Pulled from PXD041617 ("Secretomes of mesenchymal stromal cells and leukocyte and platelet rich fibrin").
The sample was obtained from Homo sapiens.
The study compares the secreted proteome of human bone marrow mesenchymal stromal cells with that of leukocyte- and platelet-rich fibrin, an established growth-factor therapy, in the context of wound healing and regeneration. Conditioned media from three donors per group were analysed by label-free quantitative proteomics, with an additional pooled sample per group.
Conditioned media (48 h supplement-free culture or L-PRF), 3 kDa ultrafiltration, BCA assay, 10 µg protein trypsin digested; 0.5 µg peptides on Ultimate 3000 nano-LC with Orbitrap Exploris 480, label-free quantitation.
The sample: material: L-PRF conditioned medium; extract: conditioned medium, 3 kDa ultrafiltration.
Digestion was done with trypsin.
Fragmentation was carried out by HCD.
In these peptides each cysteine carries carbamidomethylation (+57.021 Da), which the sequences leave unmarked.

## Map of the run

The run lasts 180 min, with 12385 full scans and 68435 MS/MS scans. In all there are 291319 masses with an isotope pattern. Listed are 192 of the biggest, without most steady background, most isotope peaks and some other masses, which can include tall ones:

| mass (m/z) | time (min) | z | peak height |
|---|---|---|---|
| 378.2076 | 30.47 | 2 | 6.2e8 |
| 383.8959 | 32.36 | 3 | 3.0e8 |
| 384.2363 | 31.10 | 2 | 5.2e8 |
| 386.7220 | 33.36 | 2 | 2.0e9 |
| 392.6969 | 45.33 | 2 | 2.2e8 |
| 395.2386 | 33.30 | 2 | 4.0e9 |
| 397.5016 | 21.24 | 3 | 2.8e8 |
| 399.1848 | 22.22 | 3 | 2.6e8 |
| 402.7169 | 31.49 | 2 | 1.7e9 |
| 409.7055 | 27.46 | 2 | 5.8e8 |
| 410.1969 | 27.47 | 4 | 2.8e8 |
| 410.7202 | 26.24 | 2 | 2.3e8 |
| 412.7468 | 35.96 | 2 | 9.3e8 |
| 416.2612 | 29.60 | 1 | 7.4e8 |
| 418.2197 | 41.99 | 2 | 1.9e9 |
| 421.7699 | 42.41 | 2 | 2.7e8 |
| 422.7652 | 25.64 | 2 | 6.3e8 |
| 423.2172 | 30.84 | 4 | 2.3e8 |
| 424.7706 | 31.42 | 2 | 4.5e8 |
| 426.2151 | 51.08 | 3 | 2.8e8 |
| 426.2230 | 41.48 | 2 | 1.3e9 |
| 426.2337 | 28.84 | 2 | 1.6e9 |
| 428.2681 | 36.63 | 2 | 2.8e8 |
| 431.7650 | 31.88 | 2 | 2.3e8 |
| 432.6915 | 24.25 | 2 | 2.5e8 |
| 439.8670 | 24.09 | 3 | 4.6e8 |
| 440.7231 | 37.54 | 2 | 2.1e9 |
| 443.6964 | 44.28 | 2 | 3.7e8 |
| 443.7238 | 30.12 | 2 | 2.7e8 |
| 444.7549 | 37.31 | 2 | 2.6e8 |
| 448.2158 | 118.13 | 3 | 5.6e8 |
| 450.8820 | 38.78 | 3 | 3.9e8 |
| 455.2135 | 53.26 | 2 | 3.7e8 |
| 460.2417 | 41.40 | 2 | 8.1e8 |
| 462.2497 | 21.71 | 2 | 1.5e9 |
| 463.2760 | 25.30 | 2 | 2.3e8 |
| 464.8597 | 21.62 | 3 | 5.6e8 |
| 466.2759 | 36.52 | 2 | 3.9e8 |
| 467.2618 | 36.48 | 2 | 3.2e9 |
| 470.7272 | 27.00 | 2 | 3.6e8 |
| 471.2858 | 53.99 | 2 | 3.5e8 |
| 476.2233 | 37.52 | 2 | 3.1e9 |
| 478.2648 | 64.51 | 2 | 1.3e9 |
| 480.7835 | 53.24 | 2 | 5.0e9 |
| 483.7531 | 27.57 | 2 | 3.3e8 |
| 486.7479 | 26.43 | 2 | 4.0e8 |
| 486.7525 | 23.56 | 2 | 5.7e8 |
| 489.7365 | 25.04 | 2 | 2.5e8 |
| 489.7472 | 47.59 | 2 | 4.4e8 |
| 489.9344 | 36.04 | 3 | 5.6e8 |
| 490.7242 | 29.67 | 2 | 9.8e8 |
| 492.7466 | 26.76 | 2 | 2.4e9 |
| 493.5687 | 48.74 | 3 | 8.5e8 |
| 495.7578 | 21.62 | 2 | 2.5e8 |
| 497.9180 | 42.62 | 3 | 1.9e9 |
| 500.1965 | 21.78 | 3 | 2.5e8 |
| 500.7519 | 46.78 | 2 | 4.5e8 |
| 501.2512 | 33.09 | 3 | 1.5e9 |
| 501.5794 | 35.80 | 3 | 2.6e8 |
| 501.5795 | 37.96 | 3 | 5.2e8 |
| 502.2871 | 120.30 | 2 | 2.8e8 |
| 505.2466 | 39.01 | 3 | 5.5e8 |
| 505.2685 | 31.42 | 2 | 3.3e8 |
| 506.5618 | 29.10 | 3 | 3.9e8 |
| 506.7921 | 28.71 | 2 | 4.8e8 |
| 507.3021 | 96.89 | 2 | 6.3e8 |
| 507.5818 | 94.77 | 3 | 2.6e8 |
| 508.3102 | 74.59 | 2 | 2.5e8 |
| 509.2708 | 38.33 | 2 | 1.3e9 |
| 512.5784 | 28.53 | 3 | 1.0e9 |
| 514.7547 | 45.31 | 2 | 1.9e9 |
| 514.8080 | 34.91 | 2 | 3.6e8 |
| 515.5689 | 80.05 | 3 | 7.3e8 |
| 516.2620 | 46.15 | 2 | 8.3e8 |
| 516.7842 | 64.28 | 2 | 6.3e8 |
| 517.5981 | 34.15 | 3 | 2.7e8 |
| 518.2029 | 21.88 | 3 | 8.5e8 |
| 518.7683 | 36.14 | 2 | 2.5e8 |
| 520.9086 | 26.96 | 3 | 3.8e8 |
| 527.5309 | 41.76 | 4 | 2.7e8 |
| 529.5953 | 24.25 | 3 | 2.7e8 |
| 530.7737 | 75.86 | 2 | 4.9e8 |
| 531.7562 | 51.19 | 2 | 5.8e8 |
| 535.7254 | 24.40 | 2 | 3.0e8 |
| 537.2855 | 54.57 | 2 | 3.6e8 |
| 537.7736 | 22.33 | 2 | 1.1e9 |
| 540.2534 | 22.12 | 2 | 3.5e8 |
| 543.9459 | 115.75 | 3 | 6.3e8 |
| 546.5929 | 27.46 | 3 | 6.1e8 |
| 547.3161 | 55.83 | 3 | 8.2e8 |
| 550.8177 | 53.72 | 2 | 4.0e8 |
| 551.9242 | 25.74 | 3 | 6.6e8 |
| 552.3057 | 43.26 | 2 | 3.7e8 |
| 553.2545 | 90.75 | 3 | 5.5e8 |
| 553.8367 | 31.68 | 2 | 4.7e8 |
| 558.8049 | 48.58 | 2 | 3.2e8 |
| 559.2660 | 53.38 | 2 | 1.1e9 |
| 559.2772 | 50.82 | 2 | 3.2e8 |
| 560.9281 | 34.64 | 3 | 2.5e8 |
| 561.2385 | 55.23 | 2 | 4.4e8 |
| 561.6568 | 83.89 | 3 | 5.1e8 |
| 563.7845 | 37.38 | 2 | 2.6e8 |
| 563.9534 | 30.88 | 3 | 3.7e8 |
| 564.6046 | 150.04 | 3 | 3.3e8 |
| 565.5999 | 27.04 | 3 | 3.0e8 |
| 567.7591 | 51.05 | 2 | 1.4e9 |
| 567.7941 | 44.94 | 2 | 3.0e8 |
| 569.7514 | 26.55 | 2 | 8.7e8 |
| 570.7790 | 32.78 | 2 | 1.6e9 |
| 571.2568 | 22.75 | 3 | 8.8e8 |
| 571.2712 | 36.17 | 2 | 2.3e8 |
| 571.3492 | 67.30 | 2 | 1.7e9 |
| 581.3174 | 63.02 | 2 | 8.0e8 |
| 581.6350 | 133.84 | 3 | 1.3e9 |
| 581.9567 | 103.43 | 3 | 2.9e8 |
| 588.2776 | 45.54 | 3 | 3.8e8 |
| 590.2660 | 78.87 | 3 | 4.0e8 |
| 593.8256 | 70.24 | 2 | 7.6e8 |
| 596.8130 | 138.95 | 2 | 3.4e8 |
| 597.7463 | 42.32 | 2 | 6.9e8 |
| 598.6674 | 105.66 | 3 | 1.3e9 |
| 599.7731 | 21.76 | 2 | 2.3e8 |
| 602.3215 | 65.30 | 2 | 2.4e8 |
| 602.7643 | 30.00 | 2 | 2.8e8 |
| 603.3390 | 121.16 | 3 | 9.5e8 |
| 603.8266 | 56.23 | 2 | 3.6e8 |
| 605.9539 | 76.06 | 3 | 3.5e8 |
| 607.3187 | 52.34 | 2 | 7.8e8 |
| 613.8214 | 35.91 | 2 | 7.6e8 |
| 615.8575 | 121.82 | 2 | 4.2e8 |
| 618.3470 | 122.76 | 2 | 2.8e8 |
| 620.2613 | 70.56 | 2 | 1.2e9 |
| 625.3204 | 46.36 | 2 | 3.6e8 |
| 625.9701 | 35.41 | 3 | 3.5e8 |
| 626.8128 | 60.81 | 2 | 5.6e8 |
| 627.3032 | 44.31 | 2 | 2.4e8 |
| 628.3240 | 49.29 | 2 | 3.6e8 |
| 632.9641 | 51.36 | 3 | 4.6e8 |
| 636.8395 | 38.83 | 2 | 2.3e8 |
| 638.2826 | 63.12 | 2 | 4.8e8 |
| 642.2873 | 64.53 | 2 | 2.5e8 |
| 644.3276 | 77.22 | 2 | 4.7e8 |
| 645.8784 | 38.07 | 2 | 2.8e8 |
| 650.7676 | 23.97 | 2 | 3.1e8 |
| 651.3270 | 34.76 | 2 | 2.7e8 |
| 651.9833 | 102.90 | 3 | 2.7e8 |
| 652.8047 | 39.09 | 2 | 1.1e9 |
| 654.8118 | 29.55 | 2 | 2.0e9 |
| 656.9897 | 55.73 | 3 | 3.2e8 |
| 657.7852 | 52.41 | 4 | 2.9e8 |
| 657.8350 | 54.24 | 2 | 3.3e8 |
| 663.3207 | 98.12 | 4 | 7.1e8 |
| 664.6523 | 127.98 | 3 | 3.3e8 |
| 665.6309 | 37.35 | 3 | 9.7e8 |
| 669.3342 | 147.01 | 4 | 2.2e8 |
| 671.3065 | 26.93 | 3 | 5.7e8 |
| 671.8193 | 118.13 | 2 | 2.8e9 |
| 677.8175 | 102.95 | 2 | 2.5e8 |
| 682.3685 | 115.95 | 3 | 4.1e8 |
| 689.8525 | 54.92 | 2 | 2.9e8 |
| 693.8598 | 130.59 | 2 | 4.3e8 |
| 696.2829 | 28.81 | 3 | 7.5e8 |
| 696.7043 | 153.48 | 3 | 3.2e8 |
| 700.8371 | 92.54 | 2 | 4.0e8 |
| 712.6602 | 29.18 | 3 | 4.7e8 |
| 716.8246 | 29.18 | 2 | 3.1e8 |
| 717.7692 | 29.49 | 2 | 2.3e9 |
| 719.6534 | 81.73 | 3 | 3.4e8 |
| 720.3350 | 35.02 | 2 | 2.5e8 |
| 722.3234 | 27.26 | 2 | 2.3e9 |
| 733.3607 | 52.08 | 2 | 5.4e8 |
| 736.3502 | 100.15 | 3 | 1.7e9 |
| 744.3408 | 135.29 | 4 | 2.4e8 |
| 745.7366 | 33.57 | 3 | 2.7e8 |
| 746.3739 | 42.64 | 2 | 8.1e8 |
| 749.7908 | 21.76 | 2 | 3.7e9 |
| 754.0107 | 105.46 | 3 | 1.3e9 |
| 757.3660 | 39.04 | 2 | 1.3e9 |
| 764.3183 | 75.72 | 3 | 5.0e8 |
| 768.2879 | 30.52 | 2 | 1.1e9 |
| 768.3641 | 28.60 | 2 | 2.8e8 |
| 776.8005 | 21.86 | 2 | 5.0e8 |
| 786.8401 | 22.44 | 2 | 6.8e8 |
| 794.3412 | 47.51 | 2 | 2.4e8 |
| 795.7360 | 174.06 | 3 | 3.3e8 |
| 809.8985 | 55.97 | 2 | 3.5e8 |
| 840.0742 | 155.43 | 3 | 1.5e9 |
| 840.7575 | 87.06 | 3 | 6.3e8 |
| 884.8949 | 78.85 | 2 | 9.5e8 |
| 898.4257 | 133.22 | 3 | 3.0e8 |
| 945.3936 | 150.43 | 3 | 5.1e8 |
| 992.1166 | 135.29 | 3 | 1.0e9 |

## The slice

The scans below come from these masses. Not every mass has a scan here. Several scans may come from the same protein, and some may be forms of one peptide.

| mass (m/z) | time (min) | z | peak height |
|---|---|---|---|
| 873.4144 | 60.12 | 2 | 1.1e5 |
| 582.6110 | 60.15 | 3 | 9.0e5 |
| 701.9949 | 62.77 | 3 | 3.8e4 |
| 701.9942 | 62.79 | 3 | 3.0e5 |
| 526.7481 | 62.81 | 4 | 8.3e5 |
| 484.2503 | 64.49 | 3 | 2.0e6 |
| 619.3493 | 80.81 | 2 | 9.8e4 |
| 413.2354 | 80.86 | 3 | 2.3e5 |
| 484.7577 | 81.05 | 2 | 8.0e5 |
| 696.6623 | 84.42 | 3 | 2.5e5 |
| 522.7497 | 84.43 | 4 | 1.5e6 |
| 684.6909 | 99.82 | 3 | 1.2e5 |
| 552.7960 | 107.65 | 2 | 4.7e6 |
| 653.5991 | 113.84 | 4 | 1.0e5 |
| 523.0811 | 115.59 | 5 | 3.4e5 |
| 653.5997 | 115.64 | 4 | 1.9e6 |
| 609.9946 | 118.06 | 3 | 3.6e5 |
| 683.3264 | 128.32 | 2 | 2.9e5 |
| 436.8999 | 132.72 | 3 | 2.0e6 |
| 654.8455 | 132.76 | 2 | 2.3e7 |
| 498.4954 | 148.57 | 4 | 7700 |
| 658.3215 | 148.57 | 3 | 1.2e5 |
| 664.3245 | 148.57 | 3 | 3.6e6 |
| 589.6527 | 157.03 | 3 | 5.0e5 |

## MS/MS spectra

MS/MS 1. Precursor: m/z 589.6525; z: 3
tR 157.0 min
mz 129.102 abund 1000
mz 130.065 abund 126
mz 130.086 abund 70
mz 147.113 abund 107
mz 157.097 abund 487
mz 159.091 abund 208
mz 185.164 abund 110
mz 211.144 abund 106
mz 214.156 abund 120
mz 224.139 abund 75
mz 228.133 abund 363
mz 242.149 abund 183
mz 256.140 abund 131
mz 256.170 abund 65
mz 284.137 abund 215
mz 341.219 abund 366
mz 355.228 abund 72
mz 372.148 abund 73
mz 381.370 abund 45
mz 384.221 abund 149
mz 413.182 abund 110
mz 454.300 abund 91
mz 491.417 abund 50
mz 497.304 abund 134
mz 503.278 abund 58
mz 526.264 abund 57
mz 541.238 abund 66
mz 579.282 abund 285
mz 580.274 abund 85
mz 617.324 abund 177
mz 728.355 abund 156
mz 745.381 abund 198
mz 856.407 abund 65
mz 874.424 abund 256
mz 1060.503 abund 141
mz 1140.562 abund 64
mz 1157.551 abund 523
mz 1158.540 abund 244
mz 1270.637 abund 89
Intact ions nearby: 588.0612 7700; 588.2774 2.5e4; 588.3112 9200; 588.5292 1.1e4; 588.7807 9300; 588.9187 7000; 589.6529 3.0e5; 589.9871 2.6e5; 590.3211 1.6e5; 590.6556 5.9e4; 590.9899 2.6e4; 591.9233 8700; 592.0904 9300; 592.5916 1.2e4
Interpretation: [Carbamyl]-IVQILPWEQNEQVK (high)
Source protein: Apolipoprotein B-100 (APOB, P04114)
Peak identities:
y1 147.113
y4 503.278
y5 617.324
y6 745.381
y7 874.424
y8 1060.503
y9 1157.551
y9^2+ 579.282
y10 1270.637
b1 157.097
b3 384.221
b4 497.304
y1-NH3 130.086
y6-NH3 728.355
y7-H2O 856.407
a1 129.102
int(LP) 211.144
int(QI-CO) 214.156
int(VQ) 228.133
int(QI) 242.149
int(PW) 284.137
int(VQI) 341.219
int(EQN) 372.148
int(PWE) 413.182
int(VQIL) 454.300
int(LPWE) 526.264
int(PWEQ) 541.238
W immonium 159.091

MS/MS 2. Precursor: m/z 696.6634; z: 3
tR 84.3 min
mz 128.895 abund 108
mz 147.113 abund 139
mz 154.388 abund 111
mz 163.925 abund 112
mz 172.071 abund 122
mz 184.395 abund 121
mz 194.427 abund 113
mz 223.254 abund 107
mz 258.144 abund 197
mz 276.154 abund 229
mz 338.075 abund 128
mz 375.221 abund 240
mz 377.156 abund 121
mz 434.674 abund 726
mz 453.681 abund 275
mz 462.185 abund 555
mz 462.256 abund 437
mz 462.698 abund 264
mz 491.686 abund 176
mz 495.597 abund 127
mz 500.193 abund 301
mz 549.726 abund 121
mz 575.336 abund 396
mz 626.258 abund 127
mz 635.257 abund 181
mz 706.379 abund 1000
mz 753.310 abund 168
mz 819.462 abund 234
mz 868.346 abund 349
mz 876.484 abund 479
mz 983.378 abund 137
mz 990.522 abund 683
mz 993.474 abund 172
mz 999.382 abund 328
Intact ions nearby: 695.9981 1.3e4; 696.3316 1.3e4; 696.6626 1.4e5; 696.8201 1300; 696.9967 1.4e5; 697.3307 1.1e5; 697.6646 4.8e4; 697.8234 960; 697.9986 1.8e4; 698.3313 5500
Interpretation: DDKHEQDMVNGIMLSVEK (very high)
Source protein: Apolipoprotein B-100 (APOB, P04114)
Peak identities:
y1 147.113
y2 276.154
y3 375.221
y4 462.256
y5 575.336
y6 706.379
y7 819.462
y8 876.484
y9 990.522
b6 753.310
b6^2+ 377.156
b7 868.346
b7^2+ 434.674
b8 999.382
b8^2+ 500.193
b9^2+ 549.726
b11^2+ 635.257
y2-H2O 258.144
b8-NH3^2+ 491.686
b11-H2O^2+ 626.258
int(NG) 172.071

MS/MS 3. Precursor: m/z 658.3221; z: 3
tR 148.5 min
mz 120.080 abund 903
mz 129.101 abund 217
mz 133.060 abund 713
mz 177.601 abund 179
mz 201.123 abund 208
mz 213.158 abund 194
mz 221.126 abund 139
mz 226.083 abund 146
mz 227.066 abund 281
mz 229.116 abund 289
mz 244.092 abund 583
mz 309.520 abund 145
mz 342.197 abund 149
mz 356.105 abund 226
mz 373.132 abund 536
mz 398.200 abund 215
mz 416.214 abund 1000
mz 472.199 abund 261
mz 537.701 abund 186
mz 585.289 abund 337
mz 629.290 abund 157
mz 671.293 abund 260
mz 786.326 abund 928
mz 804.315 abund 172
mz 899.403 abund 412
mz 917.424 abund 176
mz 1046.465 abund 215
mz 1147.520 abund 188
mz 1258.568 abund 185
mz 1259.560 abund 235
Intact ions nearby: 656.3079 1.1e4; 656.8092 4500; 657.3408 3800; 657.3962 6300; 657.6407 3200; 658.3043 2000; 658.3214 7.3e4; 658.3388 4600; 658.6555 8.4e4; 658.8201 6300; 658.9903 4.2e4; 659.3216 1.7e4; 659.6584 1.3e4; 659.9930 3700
Interpretation: DQEVLLQTFLDD[Dehydrated]ASPGDK (low); alternatively DQEVLLQTFLDDAS[Dehydrated]PGDK (very low); alternatively DQEVLLQTFLDDASPGD[Dehydrated]K (very low)
Localization is not certain.
Source protein: Apolipoprotein B-100 (APOB, P04114)
Peak identities, taking the likeliest candidate:
y4 416.214
y7 671.293
y8 786.326
y9 899.403
y10 1046.465
y11 1147.520
b2 244.092
b3 373.132
b4 472.199
b5 585.289
y1-H2O 129.101
y4-H2O 398.200
y12-NH3 1258.568
y12-H2O^2+ 629.290
b2-H2O 226.083
b2-NH3 227.066
b3-NH3 356.105
int(EV-CO) 201.123
int(VL) 213.158
int(EV) 229.116
int(EVL) 342.197
F immonium 120.080
y12-NH3 M+1 1259.560

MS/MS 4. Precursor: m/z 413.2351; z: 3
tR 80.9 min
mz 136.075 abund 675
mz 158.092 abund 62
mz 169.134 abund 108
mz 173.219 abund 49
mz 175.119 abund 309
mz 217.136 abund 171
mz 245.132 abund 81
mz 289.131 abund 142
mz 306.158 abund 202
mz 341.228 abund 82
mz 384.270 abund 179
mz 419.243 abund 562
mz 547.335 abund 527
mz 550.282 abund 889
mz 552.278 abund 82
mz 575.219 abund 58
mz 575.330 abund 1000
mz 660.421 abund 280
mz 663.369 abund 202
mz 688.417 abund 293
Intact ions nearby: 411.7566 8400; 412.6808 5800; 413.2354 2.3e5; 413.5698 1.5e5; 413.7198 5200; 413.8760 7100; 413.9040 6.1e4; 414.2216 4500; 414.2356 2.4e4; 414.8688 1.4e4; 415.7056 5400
Interpretation: RLAAYLMLMR (very high)
Source protein: Apolipoprotein B-100 (APOB, P04114)
Peak identities:
y1 175.119
y2 306.158
y3 419.243
y4 550.282
y5 663.369
b3 341.228
b5 575.330
b6 688.417
y1-NH3 158.092
y2-NH3 289.131
a5 547.335
a6 660.421
int(LM-CO) 217.136
int(LM) 245.132
Y immonium 136.075

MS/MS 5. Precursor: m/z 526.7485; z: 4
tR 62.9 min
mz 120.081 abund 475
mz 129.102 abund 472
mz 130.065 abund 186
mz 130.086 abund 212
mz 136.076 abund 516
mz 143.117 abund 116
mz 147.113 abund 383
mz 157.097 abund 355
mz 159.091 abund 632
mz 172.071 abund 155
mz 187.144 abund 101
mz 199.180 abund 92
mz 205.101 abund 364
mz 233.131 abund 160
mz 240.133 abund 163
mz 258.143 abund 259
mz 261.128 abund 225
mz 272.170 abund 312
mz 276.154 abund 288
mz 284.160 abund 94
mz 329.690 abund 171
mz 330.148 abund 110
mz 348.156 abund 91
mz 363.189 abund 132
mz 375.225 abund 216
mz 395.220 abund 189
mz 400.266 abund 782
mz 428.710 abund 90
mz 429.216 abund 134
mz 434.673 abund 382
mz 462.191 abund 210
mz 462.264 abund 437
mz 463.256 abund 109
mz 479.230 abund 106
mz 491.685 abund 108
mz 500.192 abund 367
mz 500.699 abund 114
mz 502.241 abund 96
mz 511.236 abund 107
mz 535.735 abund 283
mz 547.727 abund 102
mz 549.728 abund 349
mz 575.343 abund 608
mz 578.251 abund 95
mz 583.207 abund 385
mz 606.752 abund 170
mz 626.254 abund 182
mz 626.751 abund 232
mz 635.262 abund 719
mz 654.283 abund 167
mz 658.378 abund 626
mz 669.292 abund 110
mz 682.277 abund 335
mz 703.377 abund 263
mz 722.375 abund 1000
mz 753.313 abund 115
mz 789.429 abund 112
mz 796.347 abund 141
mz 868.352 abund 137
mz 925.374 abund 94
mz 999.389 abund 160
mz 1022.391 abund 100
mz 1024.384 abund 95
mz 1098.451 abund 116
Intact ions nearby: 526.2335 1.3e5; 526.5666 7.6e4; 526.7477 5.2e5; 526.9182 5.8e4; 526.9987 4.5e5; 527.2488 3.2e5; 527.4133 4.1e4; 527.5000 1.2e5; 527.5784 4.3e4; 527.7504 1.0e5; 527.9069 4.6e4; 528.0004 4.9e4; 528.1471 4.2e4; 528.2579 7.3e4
Against scan 2, the neutral mass is about 16.00 Da heavier. The peaks in common include scan 2's b8^2+, b9^2+, b11^2+, y1, y2, y3, y4 and y5. Shifted by that mass: that scan's y6 to 722.375.
Interpretation: DDKHEQDMVNGIM[Oxidation]LSVEK (very high)
Source protein: Apolipoprotein B-100 (APOB, P04114)
Peak identities:
y1 147.113
y2 276.154
y3 375.225
y4 462.264
y5 575.343
y6 722.375
b6 753.313
b7 868.352
b7^2+ 434.673
b8 999.389
b8^2+ 500.192
b9 1098.451
b9^2+ 549.728
b10^2+ 606.752
b11^2+ 635.262
y1-H2O 129.102
y1-NH3 130.086
y2-H2O 258.143
y6-CH4SO 658.378
b8-NH3^2+ 491.685
b11-H2O^2+ 626.254
b11-NH3^2+ 626.751
int(M[Oxidation]LS-H2O) 330.148
int(M[Oxidation]LS) 348.156

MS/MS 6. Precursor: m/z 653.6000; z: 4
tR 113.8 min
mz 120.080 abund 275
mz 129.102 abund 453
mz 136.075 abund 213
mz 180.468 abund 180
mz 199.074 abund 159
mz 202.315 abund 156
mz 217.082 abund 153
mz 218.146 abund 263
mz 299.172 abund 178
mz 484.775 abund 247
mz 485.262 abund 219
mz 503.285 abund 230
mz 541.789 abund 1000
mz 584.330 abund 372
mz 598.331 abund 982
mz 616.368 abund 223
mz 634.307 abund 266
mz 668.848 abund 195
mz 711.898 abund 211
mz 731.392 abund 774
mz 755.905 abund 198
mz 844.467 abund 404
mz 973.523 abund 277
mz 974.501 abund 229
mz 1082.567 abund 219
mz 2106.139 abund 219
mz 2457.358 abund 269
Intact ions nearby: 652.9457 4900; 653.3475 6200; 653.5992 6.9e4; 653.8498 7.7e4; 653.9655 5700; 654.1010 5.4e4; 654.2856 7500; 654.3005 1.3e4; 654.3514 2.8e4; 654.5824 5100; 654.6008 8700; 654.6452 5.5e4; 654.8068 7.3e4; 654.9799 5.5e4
Interpretation: KNFVASHIANILNSEELDIQDLK (high)
Source protein: Apolipoprotein B-100 (APOB, P04114)
Peak identities:
y4 503.285
y5 616.368
y6 731.392
y7 844.467
y8 973.523
b9^2+ 484.775
b10 1082.567
b10^2+ 541.789
b11^2+ 598.331
b13^2+ 711.898
y1-H2O 129.102
y17-NH3^2+ 974.501
int(SE-H2O) 199.074
int(SE) 217.082
int(IAN) 299.172
F immonium 120.080

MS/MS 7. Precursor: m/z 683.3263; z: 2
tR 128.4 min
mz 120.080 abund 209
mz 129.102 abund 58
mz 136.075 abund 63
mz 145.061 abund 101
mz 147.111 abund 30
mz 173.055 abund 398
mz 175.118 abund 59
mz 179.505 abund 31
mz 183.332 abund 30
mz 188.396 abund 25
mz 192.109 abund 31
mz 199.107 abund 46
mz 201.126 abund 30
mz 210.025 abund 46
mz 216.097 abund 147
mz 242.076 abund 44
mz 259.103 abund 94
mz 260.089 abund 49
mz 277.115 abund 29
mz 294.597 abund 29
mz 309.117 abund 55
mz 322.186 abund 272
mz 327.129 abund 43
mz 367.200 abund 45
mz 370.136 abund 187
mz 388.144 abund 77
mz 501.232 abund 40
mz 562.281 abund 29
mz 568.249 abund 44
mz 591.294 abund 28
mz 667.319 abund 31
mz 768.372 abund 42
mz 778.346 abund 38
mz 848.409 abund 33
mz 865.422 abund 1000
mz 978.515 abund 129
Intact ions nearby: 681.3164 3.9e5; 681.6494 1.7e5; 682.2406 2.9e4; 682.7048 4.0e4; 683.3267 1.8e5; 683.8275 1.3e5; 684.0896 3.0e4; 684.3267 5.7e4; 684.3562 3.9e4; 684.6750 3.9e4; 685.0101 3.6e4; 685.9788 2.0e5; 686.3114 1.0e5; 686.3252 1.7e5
Interpretation: [Carbamyl]-ESQLPTVMDFR (high)
Source protein: Apolipoprotein B-100 (APOB, P04114)
Peak identities:
y1 175.118
y2 322.186
y4 568.249
y5 667.319
y6 768.372
y7 865.422
y8 978.515
b1 173.055
b2 260.089
b3 388.144
b4 501.232
y7-NH3 848.409
b2-H2O 242.076
b3-H2O 370.136
a1 145.061
int(PT) 199.107
int(SQ) 216.097
F immonium 120.080

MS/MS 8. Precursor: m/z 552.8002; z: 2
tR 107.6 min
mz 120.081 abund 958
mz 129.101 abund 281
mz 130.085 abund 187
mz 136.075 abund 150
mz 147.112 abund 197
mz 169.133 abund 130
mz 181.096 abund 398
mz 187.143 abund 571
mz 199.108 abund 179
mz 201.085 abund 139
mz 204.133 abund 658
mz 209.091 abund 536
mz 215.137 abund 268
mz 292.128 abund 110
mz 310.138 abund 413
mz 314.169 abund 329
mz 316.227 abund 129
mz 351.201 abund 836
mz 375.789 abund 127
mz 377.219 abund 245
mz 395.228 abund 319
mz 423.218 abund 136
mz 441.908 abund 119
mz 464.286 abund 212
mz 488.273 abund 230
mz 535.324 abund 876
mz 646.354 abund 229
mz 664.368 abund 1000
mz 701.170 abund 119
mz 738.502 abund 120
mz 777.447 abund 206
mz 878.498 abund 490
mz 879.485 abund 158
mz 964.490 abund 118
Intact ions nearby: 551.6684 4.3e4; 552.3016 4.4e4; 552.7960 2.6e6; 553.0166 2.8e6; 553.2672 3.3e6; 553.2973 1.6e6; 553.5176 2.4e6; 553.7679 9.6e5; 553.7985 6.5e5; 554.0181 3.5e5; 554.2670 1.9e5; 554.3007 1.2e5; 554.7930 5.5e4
Interpretation: EPTLEALFGK (very high)
Source protein: Apolipoprotein B-100 (APOB, P04114)
Peak identities:
y1 147.112
y2 204.133
y3 351.201
y4 464.286
y5 535.324
y6 664.368
y7 777.447
y8 878.498
y9^2+ 488.273
y1-H2O 129.101
y1-NH3 130.085
y6-H2O 646.354
b2-H2O 209.091
b3-H2O 310.138
b4-H2O 423.218
a2 199.108
int(TL-CO) 187.143
int(EA) 201.085
int(TL) 215.137
int(LEA) 314.169
F immonium 120.081

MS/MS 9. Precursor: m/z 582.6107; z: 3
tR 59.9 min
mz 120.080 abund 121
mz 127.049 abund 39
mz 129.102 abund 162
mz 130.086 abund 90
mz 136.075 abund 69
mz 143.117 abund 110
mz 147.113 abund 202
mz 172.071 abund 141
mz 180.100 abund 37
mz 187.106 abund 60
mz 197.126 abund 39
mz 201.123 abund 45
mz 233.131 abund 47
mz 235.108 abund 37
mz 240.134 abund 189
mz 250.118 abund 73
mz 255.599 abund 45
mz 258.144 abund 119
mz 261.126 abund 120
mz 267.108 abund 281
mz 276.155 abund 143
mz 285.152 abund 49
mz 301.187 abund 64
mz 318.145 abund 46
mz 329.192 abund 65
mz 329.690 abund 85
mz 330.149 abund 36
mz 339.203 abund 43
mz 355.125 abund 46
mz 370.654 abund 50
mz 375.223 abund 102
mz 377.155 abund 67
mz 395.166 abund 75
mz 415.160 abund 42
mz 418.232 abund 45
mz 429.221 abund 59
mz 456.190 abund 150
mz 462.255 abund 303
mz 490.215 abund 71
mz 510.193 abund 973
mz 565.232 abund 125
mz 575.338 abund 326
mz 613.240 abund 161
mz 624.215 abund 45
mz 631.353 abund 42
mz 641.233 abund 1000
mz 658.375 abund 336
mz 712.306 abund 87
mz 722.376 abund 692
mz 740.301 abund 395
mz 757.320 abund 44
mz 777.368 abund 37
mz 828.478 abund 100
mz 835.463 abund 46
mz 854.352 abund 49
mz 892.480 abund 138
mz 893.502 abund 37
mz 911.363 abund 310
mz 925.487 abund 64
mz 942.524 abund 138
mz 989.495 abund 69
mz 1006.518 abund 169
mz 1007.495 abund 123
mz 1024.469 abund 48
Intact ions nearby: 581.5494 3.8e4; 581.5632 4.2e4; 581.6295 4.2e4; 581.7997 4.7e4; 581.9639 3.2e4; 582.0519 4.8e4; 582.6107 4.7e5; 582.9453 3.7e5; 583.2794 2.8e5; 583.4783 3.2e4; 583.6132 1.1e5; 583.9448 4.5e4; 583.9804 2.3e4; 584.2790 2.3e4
Compared with scan 5, the neutral mass is about 358.15 Da lighter. Recurring here: scan 5's y1, y2, y3, y4, y5 and y6. Shifted by that mass, divided by the ion's charge: that scan's b6 to 395.166 (b3 here), b7 to 510.193 (b4 here), b7^2+ to 255.599 (b4^2+ here), b8 to 641.233 (b5 here), b9 to 740.301 (b6 here).
Interpretation: HEQDMVNGIM[Oxidation]LSVEK (very high)
Source protein: Apolipoprotein B-100 (APOB, P04114)
Peak identities:
y1 147.113
y2 276.155
y3 375.223
y4 462.255
y5 575.338
y6 722.376
y7 835.463
y7^2+ 418.232
y8 892.480
y9 1006.518
b2 267.108
b3 395.166
b4 510.193
b4^2+ 255.599
b5 641.233
b6 740.301
b6^2+ 370.654
b7 854.352
b8 911.363
b8^2+ 456.190
y1-H2O 129.102
y1-NH3 130.086
y2-H2O 258.144
y6-CH4SO 658.375
y8-CH4SO 828.478
y9-CH4SO 942.524
y9-NH3 989.495
b3-H2O 377.155
a5 613.240
a6 712.306
int(NG) 172.071
int(SV) 187.106
int(LS) 201.123
int(IM[Oxidation]-CO) 233.131
int(IM[Oxidation]) 261.126
int(NGI) 285.152
int(GIM[Oxidation]) 318.145

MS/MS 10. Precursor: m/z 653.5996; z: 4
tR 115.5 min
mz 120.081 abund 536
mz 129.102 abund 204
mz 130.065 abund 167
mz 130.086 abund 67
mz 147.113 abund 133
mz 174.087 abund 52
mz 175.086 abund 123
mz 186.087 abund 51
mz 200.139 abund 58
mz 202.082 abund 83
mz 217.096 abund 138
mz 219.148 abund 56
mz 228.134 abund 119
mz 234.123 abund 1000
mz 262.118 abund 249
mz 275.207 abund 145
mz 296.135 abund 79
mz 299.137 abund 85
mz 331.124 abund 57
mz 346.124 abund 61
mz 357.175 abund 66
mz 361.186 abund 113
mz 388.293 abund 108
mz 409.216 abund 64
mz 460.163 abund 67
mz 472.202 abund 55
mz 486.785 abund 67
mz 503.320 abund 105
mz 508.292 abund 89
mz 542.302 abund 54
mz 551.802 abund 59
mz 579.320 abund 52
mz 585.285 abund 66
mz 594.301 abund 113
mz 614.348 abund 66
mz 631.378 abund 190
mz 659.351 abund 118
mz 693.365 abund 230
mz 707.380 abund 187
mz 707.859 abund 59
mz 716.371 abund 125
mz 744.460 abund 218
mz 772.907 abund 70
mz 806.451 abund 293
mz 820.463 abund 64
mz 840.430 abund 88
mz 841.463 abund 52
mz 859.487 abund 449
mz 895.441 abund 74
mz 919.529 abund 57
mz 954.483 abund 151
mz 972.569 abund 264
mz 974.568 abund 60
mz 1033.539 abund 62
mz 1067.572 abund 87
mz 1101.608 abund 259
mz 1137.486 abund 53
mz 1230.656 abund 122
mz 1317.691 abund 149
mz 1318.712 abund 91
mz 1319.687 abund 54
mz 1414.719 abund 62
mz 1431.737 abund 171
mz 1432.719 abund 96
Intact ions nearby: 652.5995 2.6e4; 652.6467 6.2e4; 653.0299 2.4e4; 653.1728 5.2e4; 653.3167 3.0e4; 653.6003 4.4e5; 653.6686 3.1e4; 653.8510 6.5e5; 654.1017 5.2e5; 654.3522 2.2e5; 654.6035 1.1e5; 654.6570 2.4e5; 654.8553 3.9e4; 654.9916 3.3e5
Interpretation: NFVASHIANILNSEELDIQDLKK (very high)
Source protein: Apolipoprotein B-100 (APOB, P04114)
Peak identities:
y1 147.113
y2 275.207
y3 388.293
y4 503.320
y5 631.378
y6 744.460
y7 859.487
y8 972.569
y8^2+ 486.785
y9 1101.608
y10 1230.656
y11 1317.691
y11^2+ 659.351
y12 1431.737
y12^2+ 716.371
y13^2+ 772.907
b2 262.118
b3 361.186
b8 840.430
b9 954.483
b10 1067.572
y1-H2O 129.102
y1-NH3 130.086
y5-NH3 614.348
y7-H2O 841.463
y9-H2O^2+ 542.302
y12-NH3 1414.719
y12-NH3^2+ 707.859
y14-H2O^2+ 820.463
a2 234.123
int(NS-CO) 174.087
int(AN) 186.087
int(NI-CO) 200.139
int(NS) 202.082
int(NI) 228.134
int(ASH) 296.135
int(NSE) 331.124
int(SEE) 346.124
int(DIQ) 357.175
int(ASHI) 409.216
int(NSEE) 460.163
int(DIQD) 472.202
F immonium 120.081

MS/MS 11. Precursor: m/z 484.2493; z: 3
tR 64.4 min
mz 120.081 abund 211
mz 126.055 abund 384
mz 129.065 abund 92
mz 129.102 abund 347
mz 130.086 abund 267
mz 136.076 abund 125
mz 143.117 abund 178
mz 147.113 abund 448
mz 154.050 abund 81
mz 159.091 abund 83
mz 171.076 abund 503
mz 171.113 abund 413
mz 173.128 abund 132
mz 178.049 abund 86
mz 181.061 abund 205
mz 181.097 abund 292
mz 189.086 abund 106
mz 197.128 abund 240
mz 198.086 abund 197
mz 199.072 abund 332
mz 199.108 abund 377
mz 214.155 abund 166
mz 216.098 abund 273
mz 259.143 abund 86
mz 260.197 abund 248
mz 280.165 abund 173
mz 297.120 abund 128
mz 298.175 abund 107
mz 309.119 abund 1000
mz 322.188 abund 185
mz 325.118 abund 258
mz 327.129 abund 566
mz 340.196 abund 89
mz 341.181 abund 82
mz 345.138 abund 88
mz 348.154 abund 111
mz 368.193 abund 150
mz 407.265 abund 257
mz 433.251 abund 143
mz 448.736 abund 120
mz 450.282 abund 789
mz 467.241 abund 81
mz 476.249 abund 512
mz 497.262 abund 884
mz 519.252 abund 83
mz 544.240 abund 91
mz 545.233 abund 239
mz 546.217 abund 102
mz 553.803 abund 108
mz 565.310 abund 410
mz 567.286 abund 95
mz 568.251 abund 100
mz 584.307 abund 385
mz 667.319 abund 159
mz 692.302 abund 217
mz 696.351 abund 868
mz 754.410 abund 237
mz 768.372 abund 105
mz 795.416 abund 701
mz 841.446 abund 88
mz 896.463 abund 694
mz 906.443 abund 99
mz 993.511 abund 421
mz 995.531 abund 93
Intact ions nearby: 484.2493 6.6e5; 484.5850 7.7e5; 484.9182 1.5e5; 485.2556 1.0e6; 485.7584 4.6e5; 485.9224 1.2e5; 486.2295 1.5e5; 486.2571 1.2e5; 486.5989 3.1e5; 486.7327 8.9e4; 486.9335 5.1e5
Interpretation: ESQLPTVMDFRK (very high)
Source protein: Apolipoprotein B-100 (APOB, P04114)
Peak identities:
y1 147.113
y3 450.282
y4 565.310
y5 696.351
y6 795.416
y7 896.463
y7^2+ 448.736
y8 993.511
y8^2+ 497.262
y9^2+ 553.803
b3 345.138
y1-H2O 129.102
y1-NH3 130.086
y3-NH3 433.251
b2-H2O 199.072
b3-H2O 327.129
a2 189.086
int(PT-CO) 171.113
int(PT-H2O) 181.097
int(SQ-H2O) 198.086
int(PT) 199.108
int(SQ) 216.098
int(PTV-H2O) 280.165
int(PTV) 298.175
int(PTVMD) 544.240
F immonium 120.081

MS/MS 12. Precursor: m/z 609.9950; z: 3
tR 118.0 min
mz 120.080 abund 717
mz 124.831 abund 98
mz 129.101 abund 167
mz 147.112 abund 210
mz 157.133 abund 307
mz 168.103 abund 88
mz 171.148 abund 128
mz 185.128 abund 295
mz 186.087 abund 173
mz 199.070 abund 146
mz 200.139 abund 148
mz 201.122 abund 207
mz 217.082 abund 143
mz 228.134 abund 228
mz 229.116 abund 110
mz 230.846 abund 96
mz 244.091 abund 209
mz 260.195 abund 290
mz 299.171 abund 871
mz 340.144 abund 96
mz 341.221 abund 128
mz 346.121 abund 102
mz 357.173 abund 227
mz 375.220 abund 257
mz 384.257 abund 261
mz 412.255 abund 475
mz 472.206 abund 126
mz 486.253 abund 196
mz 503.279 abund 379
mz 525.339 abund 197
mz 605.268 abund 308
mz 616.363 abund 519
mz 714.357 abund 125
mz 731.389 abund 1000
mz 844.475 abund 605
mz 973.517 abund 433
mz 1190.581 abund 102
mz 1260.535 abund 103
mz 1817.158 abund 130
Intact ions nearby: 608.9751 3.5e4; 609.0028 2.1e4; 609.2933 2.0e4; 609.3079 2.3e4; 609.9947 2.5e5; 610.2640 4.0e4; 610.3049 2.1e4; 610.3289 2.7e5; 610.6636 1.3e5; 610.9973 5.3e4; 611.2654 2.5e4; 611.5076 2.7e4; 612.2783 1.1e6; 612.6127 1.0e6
Compared with scan 6, this peptide measures about 783.41 Da lighter. Recurring here: that scan's y4, y5, y6, y7 and y8.
Interpretation: IANILNSEELDIQDLK (very high)
Source protein: Apolipoprotein B-100 (APOB, P04114)
Peak identities:
y1 147.112
y2 260.195
y3 375.220
y4 503.279
y5 616.363
y6 731.389
y7 844.475
y8 973.517
b2 185.128
b3 299.171
b4 412.255
b5 525.339
y1-H2O 129.101
y4-NH3 486.253
y6-NH3 714.357
a2 157.133
a4 384.257
int(AN) 186.087
int(SE-H2O) 199.070
int(NI-CO) 200.139
int(LD-CO) 201.122
int(SE) 217.082
int(NI) 228.134
int(LD) 229.116
int(QD) 244.091
int(SEE) 346.121
int(DIQ) 357.173
int(DIQD) 472.206

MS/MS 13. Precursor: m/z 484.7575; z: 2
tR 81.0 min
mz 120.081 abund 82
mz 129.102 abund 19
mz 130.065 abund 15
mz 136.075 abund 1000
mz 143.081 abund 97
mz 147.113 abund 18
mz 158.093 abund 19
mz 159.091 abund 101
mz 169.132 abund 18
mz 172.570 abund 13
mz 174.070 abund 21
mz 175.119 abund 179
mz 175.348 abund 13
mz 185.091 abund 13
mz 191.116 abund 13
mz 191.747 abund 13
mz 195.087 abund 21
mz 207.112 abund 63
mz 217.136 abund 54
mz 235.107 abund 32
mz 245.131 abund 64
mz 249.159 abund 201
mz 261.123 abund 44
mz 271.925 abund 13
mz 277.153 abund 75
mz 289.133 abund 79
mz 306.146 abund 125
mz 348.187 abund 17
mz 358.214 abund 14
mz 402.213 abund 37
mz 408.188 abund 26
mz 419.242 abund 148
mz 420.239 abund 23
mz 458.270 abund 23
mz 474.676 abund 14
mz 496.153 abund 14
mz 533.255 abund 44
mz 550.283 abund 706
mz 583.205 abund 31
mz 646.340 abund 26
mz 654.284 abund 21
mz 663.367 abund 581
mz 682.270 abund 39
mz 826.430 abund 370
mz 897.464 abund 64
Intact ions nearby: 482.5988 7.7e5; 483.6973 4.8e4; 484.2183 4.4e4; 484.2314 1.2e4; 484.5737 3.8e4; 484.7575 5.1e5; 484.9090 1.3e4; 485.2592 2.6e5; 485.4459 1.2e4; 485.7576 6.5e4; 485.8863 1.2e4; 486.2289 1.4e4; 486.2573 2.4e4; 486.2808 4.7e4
Relative to scan 4, the neutral mass is about 269.18 Da lighter. Shared peaks include that scan's y1, y3, y4 and y5. Moved by the same mass: scan 4's b5 to 306.146 (b3 here).
Interpretation: AAYLMLMR (very high)
Source protein: Apolipoprotein B-100 (APOB, P04114)
Peak identities:
y1 175.119
y3 419.242
y4 550.283
y5 663.367
y6 826.430
y7 897.464
b2 143.081
b3 306.146
y1-NH3 158.093
y2-NH3 289.133
y3-NH3 402.213
y4-NH3 533.255
y5-NH3 646.340
int(AY-CO) 207.112
int(LM-CO) 217.136
int(AY) 235.107
int(LM) 245.131
int(YL-CO) 249.159
int(YL) 277.153
int(LML) 358.214
Y immonium 136.075

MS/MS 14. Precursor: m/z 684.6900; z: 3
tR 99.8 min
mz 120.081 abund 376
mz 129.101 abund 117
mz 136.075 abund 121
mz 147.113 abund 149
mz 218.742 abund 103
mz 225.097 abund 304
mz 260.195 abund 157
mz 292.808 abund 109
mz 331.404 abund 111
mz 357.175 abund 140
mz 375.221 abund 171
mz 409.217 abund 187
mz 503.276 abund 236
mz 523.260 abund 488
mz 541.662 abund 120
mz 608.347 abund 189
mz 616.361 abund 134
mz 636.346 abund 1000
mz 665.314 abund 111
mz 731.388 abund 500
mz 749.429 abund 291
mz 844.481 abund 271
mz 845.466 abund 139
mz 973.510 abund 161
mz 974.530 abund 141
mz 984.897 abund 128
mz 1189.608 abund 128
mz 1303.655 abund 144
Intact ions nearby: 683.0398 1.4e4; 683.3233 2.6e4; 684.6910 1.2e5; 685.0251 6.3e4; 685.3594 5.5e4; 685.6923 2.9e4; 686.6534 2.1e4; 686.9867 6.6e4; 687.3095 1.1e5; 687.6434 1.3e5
Relative to scan 12, the neutral mass is about 224.09 Da heavier. Recurring here: scan 12's y1, y2, y3, y4, y5, y6, y7 and y8. Shifted by that mass: scan 12's b2 to 409.217 (b4 here), b3 to 523.260 (b5 here), b4 to 636.346 (b6 here), b5 to 749.429 (b7 here).
Interpretation: SHIANILNSEELDIQDLK (very high)
Source protein: Apolipoprotein B-100 (APOB, P04114)
Peak identities:
y1 147.113
y2 260.195
y3 375.221
y4 503.276
y5 616.361
y6 731.388
y7 844.481
y8 973.510
y10 1189.608
y11 1303.655
b2 225.097
b4 409.217
b5 523.260
b6 636.346
b7 749.429
y1-H2O 129.101
b8-H2O 845.466
a6 608.347
int(DIQ) 357.175

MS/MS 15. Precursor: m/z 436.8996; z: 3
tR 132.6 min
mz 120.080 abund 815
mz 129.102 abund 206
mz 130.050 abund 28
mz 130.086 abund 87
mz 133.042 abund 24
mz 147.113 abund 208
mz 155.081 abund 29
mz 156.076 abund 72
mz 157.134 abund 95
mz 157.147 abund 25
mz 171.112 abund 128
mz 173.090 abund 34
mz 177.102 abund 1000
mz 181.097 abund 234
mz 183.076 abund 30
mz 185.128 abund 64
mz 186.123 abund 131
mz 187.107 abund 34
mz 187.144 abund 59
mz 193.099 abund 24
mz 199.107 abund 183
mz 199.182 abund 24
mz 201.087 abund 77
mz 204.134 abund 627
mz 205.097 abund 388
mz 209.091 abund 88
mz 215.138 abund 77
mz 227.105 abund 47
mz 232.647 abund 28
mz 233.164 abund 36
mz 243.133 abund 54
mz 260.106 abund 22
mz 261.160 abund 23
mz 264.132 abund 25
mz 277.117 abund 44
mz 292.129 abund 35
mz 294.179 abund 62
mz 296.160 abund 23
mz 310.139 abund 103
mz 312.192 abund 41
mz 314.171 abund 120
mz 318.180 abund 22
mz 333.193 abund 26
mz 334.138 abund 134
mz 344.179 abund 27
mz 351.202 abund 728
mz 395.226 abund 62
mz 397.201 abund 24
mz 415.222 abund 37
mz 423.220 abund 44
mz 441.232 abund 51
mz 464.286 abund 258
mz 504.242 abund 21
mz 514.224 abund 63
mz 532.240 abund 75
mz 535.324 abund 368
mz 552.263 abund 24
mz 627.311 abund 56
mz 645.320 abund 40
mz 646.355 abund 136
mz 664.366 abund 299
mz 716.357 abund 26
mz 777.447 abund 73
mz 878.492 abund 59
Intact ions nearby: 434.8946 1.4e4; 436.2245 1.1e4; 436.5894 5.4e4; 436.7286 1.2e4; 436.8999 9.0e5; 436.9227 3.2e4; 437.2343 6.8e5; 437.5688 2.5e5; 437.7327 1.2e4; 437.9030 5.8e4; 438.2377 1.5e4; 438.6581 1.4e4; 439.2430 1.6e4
Compared with scan 8, this peptide measures about 204.09 Da heavier. Shared peaks include scan 8's y1, y2, y3, y4, y5, y6, y7 and y8.
Interpretation: GFEPTLEALFGK (very high)
Source protein: Apolipoprotein B-100 (APOB, P04114)
Peak identities:
y1 147.113
y2 204.134
y3 351.202
y4 464.286
y4^2+ 232.647
y5 535.324
y6 664.366
y7 777.447
y8 878.492
b2 205.097
b3 334.138
b5 532.240
b6 645.320
y1-H2O 129.102
y1-NH3 130.086
y2-H2O 186.123
y2-NH3 187.107
y3-H2O 333.193
y6-H2O 646.355
b5-H2O 514.224
b6-H2O 627.311
a2 177.102
a5 504.242
int(AL-CO) 157.134
int(PT-CO) 171.112
int(EA-CO) 173.090
int(PT-H2O) 181.097
int(EA-H2O) 183.076
int(AL) 185.128
int(TL-CO) 187.144
int(PT) 199.107
int(EA) 201.087
int(TL) 215.138
int(LF-CO) 233.164
int(LE) 243.133
int(LF) 261.160
int(FE) 277.117
int(PTL-H2O) 294.179
int(LEA-H2O) 296.160
int(PTL) 312.192
int(LEA) 314.171
int(LFG) 318.180
int(TLE) 344.179
int(EPTL) 441.232
F immonium 120.080

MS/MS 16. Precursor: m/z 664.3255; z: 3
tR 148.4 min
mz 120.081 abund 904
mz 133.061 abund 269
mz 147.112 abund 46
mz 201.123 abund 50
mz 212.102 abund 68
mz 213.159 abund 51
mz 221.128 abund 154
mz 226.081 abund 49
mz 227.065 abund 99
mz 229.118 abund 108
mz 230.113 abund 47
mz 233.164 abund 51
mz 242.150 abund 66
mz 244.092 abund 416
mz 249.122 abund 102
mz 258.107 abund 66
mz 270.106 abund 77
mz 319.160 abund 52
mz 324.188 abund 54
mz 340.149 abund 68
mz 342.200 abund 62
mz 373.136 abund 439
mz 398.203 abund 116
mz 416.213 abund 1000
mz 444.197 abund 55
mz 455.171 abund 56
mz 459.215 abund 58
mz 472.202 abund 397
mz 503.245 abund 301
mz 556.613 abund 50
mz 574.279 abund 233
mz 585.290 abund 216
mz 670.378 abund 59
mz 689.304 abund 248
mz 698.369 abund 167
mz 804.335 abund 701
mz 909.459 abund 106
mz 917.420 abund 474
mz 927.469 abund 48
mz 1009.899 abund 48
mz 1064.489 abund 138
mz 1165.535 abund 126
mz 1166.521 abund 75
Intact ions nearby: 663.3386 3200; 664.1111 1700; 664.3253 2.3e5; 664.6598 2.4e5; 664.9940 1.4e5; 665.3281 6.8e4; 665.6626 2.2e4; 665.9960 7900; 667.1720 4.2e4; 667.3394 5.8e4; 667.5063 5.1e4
Interpretation: DQEVLLQTFLDDASPGDK (very high)
Source protein: Apolipoprotein B-100 (APOB, P04114)
Peak identities:
y1 147.112
y3 319.160
y4 416.213
y5 503.245
y6 574.279
y7 689.304
y8 804.335
y9 917.420
y9^2+ 459.215
y10 1064.489
y11 1165.535
b2 244.092
b3 373.136
b4 472.202
b5 585.290
b6 698.369
b8 927.469
y4-H2O 398.203
b2-H2O 226.081
b2-NH3 227.065
b4-NH3 455.171
b8-H2O 909.459
a6 670.378
int(EV-CO) 201.123
int(QT-H2O) 212.102
int(VL) 213.159
int(TF-CO) 221.128
int(EV) 229.118
int(QT) 230.113
int(LQ) 242.150
int(TF) 249.122
int(QE) 258.107
int(PGD) 270.106
int(EVL-H2O) 324.188
int(EVL) 342.200
F immonium 120.081

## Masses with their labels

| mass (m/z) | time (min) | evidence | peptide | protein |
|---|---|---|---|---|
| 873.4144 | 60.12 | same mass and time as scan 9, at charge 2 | HEQDMVNGIM[Oxidation]LSVEK | APOB |
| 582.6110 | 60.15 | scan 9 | HEQDMVNGIM[Oxidation]LSVEK | APOB |
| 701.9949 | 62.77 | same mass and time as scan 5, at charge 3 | DDKHEQDMVNGIM[Oxidation]LSVEK | APOB |
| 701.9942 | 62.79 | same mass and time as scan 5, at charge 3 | DDKHEQDMVNGIM[Oxidation]LSVEK | APOB |
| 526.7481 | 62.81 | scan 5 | DDKHEQDMVNGIM[Oxidation]LSVEK | APOB |
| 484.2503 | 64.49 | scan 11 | ESQLPTVMDFRK | APOB |
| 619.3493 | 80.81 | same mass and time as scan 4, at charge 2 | RLAAYLMLMR | APOB |
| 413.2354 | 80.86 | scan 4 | RLAAYLMLMR | APOB |
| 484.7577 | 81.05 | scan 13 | AAYLMLMR | APOB |
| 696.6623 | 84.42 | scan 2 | DDKHEQDMVNGIMLSVEK | APOB |
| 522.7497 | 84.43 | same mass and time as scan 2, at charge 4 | DDKHEQDMVNGIMLSVEK | APOB |
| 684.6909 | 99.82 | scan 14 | SHIANILNSEELDIQDLK | APOB |
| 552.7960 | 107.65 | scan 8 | EPTLEALFGK | APOB |
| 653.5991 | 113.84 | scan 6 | KNFVASHIANILNSEELDIQDLK | APOB |
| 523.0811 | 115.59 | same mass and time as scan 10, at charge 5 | NFVASHIANILNSEELDIQDLKK | APOB |
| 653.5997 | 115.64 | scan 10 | NFVASHIANILNSEELDIQDLKK | APOB |
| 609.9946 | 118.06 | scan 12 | IANILNSEELDIQDLK | APOB |
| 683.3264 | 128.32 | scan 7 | [Carbamyl]-ESQLPTVMDFR | APOB |
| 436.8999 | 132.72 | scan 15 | GFEPTLEALFGK | APOB |
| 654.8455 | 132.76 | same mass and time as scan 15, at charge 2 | GFEPTLEALFGK | APOB |
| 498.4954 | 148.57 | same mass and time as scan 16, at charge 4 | DQEVLLQTFLDDASPGDK | APOB |
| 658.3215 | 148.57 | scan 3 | DQEVLLQTFLDD[Dehydrated]ASPGDK (site uncertain) | APOB |
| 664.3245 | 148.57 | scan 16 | DQEVLLQTFLDDASPGDK | APOB |
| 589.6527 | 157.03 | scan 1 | [Carbamyl]-IVQILPWEQNEQVK | APOB |

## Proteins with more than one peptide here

- Scans 1, 2, 3, 4, 5, 6, 7, 8, 9, 10, 11, 12, 13, 14, 15 and 16: 14 peptides of Apolipoprotein B-100 (APOB, P04114). These scans cover residues 540-567, 577-613, 621-632, 696-707 and 743-760 of its 4563 residues.